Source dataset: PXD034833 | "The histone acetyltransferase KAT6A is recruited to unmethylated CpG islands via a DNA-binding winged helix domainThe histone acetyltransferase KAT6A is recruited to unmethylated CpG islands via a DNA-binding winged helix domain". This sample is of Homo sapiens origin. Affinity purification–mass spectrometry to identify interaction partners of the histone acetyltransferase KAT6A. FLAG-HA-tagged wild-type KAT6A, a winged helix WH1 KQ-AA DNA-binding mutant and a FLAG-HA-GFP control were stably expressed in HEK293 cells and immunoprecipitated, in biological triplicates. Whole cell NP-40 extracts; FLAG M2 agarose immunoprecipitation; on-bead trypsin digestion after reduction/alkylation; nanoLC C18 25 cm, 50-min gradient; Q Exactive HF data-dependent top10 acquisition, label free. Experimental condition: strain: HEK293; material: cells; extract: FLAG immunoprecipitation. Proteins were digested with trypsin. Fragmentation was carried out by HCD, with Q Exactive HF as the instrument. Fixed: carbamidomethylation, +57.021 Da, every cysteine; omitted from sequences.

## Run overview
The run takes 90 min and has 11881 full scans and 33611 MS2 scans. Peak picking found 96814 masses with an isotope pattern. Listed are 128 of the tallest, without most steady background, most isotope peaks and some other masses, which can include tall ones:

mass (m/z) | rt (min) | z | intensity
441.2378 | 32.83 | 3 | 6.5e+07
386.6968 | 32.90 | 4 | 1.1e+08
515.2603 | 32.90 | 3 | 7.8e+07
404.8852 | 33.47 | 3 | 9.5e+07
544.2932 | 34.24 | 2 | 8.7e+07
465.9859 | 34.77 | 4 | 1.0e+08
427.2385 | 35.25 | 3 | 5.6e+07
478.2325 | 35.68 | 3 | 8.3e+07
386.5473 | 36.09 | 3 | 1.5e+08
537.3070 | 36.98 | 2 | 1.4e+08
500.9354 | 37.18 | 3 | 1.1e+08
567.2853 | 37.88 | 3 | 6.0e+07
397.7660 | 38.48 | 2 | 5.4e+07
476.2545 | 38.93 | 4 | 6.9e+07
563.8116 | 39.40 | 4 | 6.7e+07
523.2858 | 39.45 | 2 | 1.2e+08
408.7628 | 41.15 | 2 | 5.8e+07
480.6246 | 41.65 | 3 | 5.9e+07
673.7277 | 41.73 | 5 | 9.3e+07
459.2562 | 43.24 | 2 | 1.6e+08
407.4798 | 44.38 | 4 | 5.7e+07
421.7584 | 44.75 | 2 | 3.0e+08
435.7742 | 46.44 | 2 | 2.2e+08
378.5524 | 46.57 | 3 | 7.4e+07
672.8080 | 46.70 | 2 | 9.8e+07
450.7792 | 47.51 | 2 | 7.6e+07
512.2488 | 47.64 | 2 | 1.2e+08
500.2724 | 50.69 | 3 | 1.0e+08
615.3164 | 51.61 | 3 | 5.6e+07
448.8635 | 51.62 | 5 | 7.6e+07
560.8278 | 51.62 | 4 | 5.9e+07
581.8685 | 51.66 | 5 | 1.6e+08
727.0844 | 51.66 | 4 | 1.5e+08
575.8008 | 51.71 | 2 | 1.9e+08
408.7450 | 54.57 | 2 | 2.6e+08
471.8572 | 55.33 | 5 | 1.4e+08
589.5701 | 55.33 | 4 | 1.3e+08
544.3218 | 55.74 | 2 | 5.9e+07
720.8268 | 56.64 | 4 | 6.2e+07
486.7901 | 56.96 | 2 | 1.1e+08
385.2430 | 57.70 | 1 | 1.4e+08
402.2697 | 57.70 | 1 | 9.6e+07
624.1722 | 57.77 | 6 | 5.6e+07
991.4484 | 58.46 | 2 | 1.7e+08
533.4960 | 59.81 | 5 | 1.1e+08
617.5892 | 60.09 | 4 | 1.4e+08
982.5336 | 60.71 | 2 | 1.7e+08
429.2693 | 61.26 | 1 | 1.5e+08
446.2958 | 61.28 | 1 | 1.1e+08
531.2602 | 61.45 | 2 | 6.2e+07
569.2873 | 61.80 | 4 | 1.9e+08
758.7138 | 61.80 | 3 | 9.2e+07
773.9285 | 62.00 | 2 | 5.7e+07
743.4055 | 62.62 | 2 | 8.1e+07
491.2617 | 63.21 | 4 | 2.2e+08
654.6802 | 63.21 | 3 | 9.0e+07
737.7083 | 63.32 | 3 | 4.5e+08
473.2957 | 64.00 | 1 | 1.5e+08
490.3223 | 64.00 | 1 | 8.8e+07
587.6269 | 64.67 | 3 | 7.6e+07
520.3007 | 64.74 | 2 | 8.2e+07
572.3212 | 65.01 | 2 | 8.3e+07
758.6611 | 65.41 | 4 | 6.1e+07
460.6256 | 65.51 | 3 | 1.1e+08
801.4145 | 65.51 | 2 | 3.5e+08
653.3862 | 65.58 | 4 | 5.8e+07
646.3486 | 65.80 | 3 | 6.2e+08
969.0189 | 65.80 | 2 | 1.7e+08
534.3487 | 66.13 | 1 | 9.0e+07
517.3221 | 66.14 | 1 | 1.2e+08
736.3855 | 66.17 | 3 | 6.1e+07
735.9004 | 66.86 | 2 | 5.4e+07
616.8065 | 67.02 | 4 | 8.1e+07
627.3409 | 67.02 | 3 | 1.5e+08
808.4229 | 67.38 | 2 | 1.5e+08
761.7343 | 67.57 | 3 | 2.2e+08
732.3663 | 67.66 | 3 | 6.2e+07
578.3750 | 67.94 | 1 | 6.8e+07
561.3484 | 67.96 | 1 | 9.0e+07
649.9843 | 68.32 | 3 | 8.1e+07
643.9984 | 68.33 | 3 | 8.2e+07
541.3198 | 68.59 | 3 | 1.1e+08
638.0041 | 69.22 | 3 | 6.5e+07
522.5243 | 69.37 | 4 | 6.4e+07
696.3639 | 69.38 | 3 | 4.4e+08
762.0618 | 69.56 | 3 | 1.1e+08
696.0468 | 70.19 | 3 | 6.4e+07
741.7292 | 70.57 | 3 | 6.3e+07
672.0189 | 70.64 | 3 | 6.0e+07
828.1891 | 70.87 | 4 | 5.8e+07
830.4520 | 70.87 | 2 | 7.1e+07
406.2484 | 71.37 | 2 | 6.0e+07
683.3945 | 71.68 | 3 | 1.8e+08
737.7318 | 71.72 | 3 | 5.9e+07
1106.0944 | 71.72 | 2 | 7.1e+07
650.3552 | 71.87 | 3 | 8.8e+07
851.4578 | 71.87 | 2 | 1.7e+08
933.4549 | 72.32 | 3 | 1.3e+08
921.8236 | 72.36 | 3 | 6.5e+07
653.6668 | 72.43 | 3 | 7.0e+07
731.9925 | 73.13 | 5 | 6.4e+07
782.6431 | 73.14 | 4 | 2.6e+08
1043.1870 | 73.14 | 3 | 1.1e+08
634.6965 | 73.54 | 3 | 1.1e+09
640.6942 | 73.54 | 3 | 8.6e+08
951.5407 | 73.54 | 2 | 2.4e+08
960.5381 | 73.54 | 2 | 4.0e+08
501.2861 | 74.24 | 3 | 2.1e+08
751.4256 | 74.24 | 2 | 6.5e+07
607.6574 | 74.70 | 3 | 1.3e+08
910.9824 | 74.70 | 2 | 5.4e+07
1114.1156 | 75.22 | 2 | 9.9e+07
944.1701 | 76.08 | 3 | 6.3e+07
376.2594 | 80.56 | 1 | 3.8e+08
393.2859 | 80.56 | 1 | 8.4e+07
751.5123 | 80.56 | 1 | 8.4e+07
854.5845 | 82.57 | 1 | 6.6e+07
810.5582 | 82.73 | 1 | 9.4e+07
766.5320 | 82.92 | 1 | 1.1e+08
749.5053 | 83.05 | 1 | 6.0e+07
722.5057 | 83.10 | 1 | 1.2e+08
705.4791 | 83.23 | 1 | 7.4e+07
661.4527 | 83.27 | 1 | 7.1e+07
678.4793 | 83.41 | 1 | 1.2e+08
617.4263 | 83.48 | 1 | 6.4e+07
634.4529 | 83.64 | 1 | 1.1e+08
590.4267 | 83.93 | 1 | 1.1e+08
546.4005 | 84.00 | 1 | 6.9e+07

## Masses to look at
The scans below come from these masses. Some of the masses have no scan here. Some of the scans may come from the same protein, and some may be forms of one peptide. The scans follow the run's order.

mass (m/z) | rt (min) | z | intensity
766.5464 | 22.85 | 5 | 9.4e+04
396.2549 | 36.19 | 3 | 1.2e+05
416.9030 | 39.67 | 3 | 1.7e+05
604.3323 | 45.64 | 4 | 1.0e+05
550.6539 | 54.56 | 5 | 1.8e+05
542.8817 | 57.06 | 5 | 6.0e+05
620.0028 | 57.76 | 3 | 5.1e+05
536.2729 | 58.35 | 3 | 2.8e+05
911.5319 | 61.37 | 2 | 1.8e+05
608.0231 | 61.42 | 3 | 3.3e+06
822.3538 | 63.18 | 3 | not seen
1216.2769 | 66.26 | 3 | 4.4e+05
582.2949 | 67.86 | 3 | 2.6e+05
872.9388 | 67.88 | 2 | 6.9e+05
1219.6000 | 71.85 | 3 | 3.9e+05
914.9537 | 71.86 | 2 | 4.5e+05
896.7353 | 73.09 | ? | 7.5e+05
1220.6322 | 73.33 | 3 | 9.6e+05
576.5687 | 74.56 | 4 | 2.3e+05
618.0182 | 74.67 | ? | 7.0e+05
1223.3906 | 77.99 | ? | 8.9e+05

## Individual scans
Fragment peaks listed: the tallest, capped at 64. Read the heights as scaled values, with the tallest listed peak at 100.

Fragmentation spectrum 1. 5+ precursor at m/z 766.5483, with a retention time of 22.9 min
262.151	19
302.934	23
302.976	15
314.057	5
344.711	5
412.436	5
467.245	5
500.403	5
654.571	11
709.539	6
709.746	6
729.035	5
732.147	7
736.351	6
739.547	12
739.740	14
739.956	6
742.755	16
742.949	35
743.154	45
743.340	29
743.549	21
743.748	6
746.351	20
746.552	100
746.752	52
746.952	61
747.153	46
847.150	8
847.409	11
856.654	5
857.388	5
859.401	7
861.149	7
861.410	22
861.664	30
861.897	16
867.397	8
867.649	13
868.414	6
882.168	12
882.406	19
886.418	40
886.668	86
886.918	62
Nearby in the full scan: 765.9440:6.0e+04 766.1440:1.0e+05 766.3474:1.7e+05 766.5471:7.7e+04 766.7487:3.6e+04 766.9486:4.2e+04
Identified fragments: none
Plausible peptides: no confident match

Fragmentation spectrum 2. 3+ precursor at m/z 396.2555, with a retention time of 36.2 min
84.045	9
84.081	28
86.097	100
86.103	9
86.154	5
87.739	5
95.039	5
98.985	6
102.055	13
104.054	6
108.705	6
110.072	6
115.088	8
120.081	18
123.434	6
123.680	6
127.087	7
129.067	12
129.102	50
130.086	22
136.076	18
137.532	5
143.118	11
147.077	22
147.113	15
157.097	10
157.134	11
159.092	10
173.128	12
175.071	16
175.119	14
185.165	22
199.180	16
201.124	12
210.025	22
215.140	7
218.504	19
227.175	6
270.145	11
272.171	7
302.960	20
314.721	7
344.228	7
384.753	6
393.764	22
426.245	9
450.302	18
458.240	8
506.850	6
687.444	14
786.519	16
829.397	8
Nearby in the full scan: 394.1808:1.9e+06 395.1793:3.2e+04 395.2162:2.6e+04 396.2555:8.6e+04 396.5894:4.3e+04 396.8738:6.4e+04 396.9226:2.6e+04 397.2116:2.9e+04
Identified fragments: 147.11 is y1, 687.44 is y6, 344.23 is y6(2+), 786.52 is y7, 393.76 is y7(2+), 450.30 is y8(2+), 506.85 is y9(2+), 175.07 is b2, 129.10 is y1-H2O, 130.09 is y1-NH3, 270.15 is b3-H2O, 147.08 is a2, 84.08 is imm(K-NH3), 86.10 is imm(L/I)
Plausible peptides:
1) SSLLVGNLKKK: almost certain

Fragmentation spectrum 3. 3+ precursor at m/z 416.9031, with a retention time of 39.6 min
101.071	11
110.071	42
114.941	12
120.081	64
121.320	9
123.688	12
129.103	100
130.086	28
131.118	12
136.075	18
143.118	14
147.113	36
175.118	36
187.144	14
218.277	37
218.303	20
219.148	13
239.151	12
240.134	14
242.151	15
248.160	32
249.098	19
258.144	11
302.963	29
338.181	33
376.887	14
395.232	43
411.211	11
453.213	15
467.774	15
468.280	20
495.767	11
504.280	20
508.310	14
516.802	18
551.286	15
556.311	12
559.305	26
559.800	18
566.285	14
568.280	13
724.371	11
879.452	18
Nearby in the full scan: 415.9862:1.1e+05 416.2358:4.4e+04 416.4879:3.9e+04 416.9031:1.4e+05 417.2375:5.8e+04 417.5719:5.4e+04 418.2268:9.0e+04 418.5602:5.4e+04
Identified fragments: 147.11 is y1, 248.16 is y2, 395.23 is y3, 508.31 is y4, 879.45 is y8, 504.28 is y9(2+), 242.15 is b2, 556.31 is b5, 129.10 is y1-H2O, 130.09 is y1-NH3, 495.77 is y9-NH3(2+), 559.31 is y10-H2O(2+), 559.80 is y10-NH3(2+), 724.37 is b7-NH3, 101.07 is imm(Q), 120.08 is imm(F)
Plausible peptides:
1) LQKGEANIFTK: almost certain

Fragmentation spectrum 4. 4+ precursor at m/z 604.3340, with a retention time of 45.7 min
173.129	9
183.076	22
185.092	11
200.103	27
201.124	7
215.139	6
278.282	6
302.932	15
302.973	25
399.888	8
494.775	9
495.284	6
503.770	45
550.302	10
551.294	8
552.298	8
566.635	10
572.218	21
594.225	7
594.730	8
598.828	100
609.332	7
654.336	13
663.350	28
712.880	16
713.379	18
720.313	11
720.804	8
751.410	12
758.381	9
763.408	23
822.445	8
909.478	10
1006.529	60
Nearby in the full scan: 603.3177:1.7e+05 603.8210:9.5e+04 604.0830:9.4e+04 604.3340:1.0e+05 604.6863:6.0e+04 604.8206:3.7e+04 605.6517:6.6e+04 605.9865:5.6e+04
Identified fragments: 550.30 is y10(2+), 598.83 is y11(2+), 663.35 is y12(2+), 712.88 is y13(2+), 763.41 is y14(2+), 494.78 is b9(2+), 713.38 is y13(2+) M+1
Plausible peptides:
1) GSMKKIEITVEPSQRPGTAINR selected as M+2: about even

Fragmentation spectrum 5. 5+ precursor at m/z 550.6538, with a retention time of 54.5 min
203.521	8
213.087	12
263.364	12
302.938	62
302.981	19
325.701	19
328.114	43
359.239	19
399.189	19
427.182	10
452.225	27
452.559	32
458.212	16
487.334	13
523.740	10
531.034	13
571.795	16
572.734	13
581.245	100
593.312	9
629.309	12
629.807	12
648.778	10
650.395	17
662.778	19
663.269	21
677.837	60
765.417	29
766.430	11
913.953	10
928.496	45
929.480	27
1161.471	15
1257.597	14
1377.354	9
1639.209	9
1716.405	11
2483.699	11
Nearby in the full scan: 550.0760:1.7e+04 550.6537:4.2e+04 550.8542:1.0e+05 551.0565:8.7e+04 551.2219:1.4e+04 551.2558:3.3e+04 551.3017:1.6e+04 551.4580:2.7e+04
Identified fragments: 359.24 is y3, 487.33 is y4, 650.40 is y5, 325.70 is y5(2+), 765.42 is y6, 928.50 is y7, 571.80 is y9(2+), 1257.60 is y10, 629.31 is y10(2+), 677.84 is y11(2+), 452.23 is y11(3+), 458.21 is b7(2+), 523.74 is b8(2+), 1161.47 is b9, 581.25 is b9(2+), 662.78 is b10(2+), 572.73 is b9-NH3(2+), 213.09 is int(PD), 328.11 is int(PDD), 427.18 is int(PDDV), 452.56 is y11(3+) M+1, 629.81 is y10(2+) M+1
Plausible peptides:
1) KRDQEEEMDYAPDDVYDYKIAR: almost certain

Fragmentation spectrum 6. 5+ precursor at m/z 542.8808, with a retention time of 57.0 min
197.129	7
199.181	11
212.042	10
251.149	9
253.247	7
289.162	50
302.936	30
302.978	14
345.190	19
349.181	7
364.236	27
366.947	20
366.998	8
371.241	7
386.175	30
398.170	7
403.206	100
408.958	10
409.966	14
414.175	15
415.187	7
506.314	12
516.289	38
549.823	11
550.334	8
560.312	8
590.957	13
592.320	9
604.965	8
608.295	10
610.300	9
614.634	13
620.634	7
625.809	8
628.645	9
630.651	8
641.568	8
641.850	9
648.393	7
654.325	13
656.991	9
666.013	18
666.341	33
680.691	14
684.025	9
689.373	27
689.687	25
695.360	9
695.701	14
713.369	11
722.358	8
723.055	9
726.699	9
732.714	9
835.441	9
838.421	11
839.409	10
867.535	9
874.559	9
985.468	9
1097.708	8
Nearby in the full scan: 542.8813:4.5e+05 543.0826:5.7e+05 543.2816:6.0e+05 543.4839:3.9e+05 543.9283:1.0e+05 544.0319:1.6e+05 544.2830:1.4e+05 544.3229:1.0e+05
Identified fragments: 289.16 is y3, 403.21 is y4, 516.29 is y5, 364.24 is b3, 874.56 is b8, 506.31 is b9(2+), 549.82 is b10(2+), 835.44 is b15(2+), 666.01 is b19(3+), 689.69 is b20(3+), 386.18 is y4-NH3, 199.18 is a2, 398.17 is int(PGDGA)
Plausible peptides:
1) LLHINLGIHSPSSYHPGDGAQLNGGR: highly likely

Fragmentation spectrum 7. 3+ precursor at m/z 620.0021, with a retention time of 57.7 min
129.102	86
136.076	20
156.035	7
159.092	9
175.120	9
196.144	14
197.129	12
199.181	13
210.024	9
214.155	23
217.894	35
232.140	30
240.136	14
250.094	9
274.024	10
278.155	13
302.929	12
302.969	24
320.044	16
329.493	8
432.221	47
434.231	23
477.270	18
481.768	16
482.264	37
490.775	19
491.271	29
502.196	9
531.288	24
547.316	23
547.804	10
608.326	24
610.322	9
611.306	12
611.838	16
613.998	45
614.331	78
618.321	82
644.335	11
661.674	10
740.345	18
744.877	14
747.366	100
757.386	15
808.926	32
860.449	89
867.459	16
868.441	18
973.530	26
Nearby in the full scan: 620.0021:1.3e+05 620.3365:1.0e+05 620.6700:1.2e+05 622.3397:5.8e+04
Identified fragments: 175.12 is y1, 232.14 is y2, 432.22 is y4, 531.29 is y5, 618.32 is y6, 747.37 is y7, 860.45 is y8, 973.53 is y9, 744.88 is y13(2+), 808.93 is y14(2+), 482.26 is b4-NH3, 610.32 is b5-H2O, 611.31 is b5-NH3, 740.35 is b6-NH3, 867.46 is b7-H2O, 868.44 is b7-NH3, 434.23 is b7-H2O(2+), 490.78 is b8-H2O(2+), 491.27 is b8-NH3(2+), 547.32 is b9-H2O(2+), 547.80 is b9-NH3(2+), 611.84 is b10-H2O(2+), 214.16 is a2, 614.00 is precursor-H2O(3+), 614.33 is precursor-NH3(3+)
Plausible peptides:
1) QLKEEEKILESVAEGR: almost certain

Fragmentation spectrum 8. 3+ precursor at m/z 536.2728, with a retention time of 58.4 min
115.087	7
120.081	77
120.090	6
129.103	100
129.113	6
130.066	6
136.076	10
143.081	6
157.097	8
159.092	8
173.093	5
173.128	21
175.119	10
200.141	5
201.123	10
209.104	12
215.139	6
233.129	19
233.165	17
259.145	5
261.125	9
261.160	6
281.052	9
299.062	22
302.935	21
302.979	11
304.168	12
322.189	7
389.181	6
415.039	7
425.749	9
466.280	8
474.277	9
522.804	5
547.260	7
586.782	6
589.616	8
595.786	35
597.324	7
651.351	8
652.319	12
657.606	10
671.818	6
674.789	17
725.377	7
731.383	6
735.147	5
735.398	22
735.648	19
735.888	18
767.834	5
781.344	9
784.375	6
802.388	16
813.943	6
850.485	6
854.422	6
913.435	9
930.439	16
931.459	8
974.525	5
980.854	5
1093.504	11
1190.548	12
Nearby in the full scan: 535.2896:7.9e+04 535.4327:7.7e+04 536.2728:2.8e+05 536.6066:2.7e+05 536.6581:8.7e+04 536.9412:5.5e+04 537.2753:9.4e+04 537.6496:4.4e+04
Identified fragments: none
Plausible peptides: not identified
Part of the spectrum fits: AHLSENELEALEKNDMEQMKYR, 5+, precursor 536.46. Ions: 175.12 is y1, 209.10 is b2, 322.19 is b3, 466.28 is y3, 725.38 is y5, 781.34 is b7, 854.42 is y6

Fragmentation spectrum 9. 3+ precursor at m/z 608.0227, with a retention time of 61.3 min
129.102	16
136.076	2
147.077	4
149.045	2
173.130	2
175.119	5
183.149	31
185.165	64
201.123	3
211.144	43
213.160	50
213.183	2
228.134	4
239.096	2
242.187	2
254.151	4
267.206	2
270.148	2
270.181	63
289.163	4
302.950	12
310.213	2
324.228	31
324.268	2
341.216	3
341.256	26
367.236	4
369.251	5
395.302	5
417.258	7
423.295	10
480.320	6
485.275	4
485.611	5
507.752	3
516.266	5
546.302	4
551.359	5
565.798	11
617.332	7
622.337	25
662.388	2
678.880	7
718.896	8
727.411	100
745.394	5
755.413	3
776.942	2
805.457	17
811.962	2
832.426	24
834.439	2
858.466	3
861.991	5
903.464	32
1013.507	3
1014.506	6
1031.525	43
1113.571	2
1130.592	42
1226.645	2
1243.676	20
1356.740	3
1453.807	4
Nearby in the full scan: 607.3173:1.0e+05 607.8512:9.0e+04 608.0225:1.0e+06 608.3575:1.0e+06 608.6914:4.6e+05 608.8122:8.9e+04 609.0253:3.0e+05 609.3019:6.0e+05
Identified fragments: 175.12 is y1, 289.16 is y2, 417.26 is y3, 546.30 is y4, 617.33 is y5, 745.39 is y6, 832.43 is y7, 903.46 is y8, 1031.53 is y9, 516.27 is y9(2+), 1130.59 is y10, 565.80 is y10(2+), 1243.68 is y11, 622.34 is y11(2+), 1356.74 is y12, 678.88 is y12(2+), 1453.81 is y13, 727.41 is y13(2+), 776.94 is y14(2+), 805.46 is y15(2+), 861.99 is y16(2+), 213.16 is b2, 270.18 is b3, 369.25 is b4, 1013.51 is y9-H2O, 1014.51 is y9-NH3, 507.75 is y9-NH3(2+), 1113.57 is y10-NH3, 1226.65 is y11-NH3, 718.90 is y13-NH3(2+), 185.17 is a2, 242.19 is a3, 341.26 is a4, 183.15 is int(PI-CO), 211.14 is int(PI), 228.13 is int(VQ), 254.15 is int(GVP), 310.21 is int(VPI), 324.23 is int(PII), 341.22 is int(IVQ), 367.24 is int(LGVP), 423.30 is int(VPII), 551.36 is int(PIIVQ)
Plausible peptides:
1) VLGVPIIVQASQAEKNR: almost certain

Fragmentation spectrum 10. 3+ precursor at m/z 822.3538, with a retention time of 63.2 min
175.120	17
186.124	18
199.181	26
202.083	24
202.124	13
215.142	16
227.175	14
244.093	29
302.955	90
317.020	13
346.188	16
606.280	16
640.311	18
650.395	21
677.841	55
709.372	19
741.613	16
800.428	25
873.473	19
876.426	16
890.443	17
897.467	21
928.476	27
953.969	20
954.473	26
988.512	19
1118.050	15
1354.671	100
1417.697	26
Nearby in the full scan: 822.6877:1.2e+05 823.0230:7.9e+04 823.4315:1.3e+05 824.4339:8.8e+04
Relative to scan 5, the neutral mass is about 284.19 Da lighter. Shared peaks include scan 5's y5, y7 and y11(2+).
Identified fragments: 175.12 is y1, 650.40 is y5, 928.48 is y7, 1354.67 is y11, 677.84 is y11(2+), 244.09 is b2
Plausible peptides:
1) DQEEEMDYAPDDVYDYKIAR: highly likely

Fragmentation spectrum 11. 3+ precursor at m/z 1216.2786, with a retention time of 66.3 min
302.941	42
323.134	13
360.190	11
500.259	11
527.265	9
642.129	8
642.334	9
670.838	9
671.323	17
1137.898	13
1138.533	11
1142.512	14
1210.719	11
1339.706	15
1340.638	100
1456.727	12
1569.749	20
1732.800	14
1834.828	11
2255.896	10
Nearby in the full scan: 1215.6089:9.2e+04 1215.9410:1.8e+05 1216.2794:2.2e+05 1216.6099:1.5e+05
Identified fragments: 1142.51 is y11, 1340.64 is y13, 1569.75 is y15, 1732.80 is y16, 1339.71 is b13
Plausible peptides:
1) GISSQPKPPFSVNPVYITYTQPTGPSCTPSPSPR selected as M+2: about even

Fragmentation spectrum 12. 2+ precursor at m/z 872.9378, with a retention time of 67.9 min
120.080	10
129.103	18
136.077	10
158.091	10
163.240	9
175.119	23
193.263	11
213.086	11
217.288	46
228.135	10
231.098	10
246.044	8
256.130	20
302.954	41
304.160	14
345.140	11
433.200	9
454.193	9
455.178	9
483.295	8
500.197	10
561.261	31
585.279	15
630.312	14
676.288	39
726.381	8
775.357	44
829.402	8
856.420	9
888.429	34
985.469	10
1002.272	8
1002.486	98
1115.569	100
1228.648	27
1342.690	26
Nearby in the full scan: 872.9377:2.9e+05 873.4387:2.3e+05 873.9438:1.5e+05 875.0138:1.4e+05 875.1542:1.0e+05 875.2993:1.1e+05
Identified fragments: 175.12 is y1, 304.16 is y2, 433.20 is y3, 561.26 is y4, 676.29 is y5, 775.36 is y6, 888.43 is y7, 1002.49 is y8, 1115.57 is y9, 1228.65 is y10, 1342.69 is y11, 630.31 is b6, 158.09 is y1-NH3, 985.47 is y8-NH3, 256.13 is b3-H2O, 500.20 is b5-NH3, 213.09 is int(TE-H2O), 228.14 is int(NL), 231.10 is int(TE), 345.14 is int(TEN)
Plausible peptides:
1) ATTENLLNLVDQEER: almost certain

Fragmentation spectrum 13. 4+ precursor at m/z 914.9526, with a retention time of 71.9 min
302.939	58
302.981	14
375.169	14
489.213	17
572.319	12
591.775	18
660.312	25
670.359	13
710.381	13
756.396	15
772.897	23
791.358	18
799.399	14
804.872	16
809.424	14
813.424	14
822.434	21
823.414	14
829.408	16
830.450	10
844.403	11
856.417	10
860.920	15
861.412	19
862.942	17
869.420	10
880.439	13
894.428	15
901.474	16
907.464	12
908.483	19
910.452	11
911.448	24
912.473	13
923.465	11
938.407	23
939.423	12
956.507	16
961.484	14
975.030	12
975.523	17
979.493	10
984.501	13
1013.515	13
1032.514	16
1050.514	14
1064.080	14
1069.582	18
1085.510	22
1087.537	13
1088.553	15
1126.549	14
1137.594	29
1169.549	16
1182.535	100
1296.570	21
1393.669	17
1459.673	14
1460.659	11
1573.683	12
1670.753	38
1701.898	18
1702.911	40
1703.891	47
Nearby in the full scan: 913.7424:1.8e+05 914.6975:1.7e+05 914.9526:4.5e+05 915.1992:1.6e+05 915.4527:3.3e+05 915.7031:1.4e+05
Identified fragments: 660.31 is y5, 791.36 is y6, 938.41 is y7, 1182.54 is y9, 591.78 is y9(2+), 1296.57 is y10, 1573.68 is y12, 1670.75 is y13, 984.50 is b8, 772.90 is b14(2+), 822.43 is b15(2+), 710.38 is b6-NH3, 813.42 is b15-H2O(2+), 910.45 is precursor-NH3(4+), 375.17 is int(PNY), 489.21 is int(PNYN)
Plausible peptides:
1) QLICLVQEPHSAPAVVAATPNYNPFFMNEQNR selected as M+1: highly likely

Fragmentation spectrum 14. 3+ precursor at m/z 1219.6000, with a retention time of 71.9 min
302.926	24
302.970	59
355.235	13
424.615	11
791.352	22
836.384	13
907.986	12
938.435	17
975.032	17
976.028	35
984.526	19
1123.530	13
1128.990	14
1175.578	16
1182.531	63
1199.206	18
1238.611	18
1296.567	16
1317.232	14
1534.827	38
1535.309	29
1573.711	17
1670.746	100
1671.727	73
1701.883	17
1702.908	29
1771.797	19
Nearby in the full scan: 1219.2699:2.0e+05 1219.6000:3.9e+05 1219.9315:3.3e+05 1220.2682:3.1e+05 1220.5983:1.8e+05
Identified fragments: 791.35 is y6, 1182.53 is y9, 1573.71 is y12, 1670.75 is y13, 1771.80 is y14, 355.24 is b3, 984.53 is b8
Plausible peptides:
1) QLICLVQEPHSAPAVVAATPNYNPFFMNEQNR selected as M+1: highly likely

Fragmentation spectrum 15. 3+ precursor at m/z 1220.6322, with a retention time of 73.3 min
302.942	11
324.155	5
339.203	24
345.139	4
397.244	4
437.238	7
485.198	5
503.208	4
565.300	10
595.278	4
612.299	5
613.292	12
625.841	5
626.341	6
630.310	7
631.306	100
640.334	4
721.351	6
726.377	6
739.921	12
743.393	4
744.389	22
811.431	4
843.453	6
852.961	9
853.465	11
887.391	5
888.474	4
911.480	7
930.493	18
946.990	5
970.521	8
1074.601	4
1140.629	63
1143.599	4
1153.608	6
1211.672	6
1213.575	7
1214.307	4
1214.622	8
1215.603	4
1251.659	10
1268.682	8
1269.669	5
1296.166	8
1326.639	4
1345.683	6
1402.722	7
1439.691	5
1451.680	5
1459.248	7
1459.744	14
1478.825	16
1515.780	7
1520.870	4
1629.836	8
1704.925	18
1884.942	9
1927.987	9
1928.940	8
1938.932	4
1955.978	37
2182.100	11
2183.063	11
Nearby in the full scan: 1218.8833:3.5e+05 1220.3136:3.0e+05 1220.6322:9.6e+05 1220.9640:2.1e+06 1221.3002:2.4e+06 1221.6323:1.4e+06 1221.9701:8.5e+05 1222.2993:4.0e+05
Identified fragments: 631.31 is y7, 744.39 is y8, 843.45 is y9, 930.49 is y10, 1140.63 is y12, 1268.68 is y13, 1478.83 is y15, 739.92 is y15(2+), 1704.93 is y17, 852.96 is y17(2+), 888.47 is y18(2+), 1296.17 is y25(2+), 1345.68 is y26(2+), 1459.25 is y28(2+), 1515.78 is y29(2+), 630.31 is b6, 743.39 is b7, 970.52 is b9, 1884.94 is b17, 1955.98 is b18, 2182.10 is b20, 1251.66 is y13-NH3, 625.84 is y13-H2O(2+), 626.34 is y13-NH3(2+), 612.30 is b6-H2O, 613.29 is b6-NH3, 726.38 is b7-NH3, 1938.93 is b18-NH3, 1927.99 is a18, 1214.62 is precursor-H2O(3+), 324.16 is int(PEP), 339.20 is int(PIQ), 345.14 is int(TEN), 397.24 is int(PISV), 437.24 is int(PEPI), 485.20 is int(PGSGGE), 565.30 is int(PEPIQ), 853.47 is y17(2+) M+1, 1459.74 is y28(2+) M+1
Plausible peptides:
1) ATTENLLNLVDQEERSAAPEPIQPISVIPGSGGEK: highly likely

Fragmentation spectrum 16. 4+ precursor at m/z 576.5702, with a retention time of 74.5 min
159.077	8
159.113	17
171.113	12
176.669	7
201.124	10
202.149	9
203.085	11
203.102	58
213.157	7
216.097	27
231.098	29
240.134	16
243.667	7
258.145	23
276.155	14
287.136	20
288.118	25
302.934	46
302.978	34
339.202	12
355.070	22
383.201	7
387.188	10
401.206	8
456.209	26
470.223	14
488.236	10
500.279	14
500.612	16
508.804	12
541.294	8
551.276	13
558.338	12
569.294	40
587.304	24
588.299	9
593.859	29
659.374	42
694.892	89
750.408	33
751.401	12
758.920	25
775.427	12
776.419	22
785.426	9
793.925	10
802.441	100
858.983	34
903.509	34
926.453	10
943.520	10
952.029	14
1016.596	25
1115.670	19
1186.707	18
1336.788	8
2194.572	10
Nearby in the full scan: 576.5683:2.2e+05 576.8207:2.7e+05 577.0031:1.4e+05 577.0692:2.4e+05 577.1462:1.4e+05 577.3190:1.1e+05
Identified fragments: 276.16 is y2, 203.10 is y3(2+), 775.43 is y6, 903.51 is y7, 1016.60 is y8, 508.80 is y8(2+), 1115.67 is y9, 558.34 is y9(2+), 1186.71 is y10, 593.86 is y10(2+), 659.37 is y11(2+), 694.89 is y12(2+), 758.92 is y13(2+), 802.44 is y14(2+), 858.98 is y15(2+), 952.03 is y17(2+), 231.10 is b2, 288.12 is b3, 401.21 is b4, 488.24 is b5, 587.30 is b6, 258.15 is y2-H2O, 387.19 is y3-H2O, 500.28 is y4-H2O, 750.41 is y13-NH3(2+), 793.93 is y14-NH3(2+), 943.52 is y17-NH3(2+), 470.22 is b5-H2O, 569.29 is b6-H2O, 171.11 is int(GL), 201.12 is int(LS), 203.09 is int(AM), 216.10 is int(SQ), 287.14 is int(SQA)
Plausible peptides:
1) TEGLSVLSQAMAVIKEKIEEK: almost certain

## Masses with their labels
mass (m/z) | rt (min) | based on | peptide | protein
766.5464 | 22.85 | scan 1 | no label | -
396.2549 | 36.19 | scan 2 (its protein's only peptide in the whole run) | SSLLVGNLKKK | PHC2 (rests on one peptide)
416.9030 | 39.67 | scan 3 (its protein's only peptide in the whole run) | LQKGEANIFTK | RIOK2 (rests on one peptide)
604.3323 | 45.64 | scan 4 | GSMKKIEITVEPSQRPGTAINR selected as M+2 (uncertain) | TAB3, if the peptide is right
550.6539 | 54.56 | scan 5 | KRDQEEEMDYAPDDVYDYKIAR | PAF1
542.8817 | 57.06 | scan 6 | LLHINLGIHSPSSYHPGDGAQLNGGR | TAB3
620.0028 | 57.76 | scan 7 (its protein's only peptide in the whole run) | QLKEEEKILESVAEGR | DDX41 (rests on one peptide)
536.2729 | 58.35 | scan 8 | no label | -
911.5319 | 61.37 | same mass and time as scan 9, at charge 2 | VLGVPIIVQASQAEKNR | RBM39
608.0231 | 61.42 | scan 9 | VLGVPIIVQASQAEKNR | RBM39
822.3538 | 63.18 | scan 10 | DQEEEMDYAPDDVYDYKIAR | PAF1
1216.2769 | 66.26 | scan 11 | GISSQPKPPFSVNPVYITYTQPTGPSCTPSPSPR selected as M+2 (uncertain) | TAB3, if the peptide is right
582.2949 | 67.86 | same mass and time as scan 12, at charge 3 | ATTENLLNLVDQEER | TAB3
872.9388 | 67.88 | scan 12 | ATTENLLNLVDQEER | TAB3
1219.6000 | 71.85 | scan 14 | QLICLVQEPHSAPAVVAATPNYNPFFMNEQNR selected as M+1 | TAB3
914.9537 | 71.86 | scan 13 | QLICLVQEPHSAPAVVAATPNYNPFFMNEQNR selected as M+1 | TAB3
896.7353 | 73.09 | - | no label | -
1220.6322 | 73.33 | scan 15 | ATTENLLNLVDQEERSAAPEPIQPISVIPGSGGEK | TAB3
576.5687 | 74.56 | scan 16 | TEGLSVLSQAMAVIKEKIEEK | EIF2S1
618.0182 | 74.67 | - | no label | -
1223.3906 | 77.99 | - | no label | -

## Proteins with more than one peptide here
- Scans 5 and 10: 2 peptides of RNA polymerase II-associated factor 1 homolog (PAF1, Q8N7H5). These scans cover residues 272-293 of its 531 residues.
- Scans 6, 12, 13, 14 and 15: 4 peptides of TGF-beta-activated kinase 1 and MAP3K7-binding protein 3 (TAB3, Q8N5C8). These scans cover residues 71-96, 116-147 and 462-496 of its 712 residues. Scans 4 and 11 may belong here too.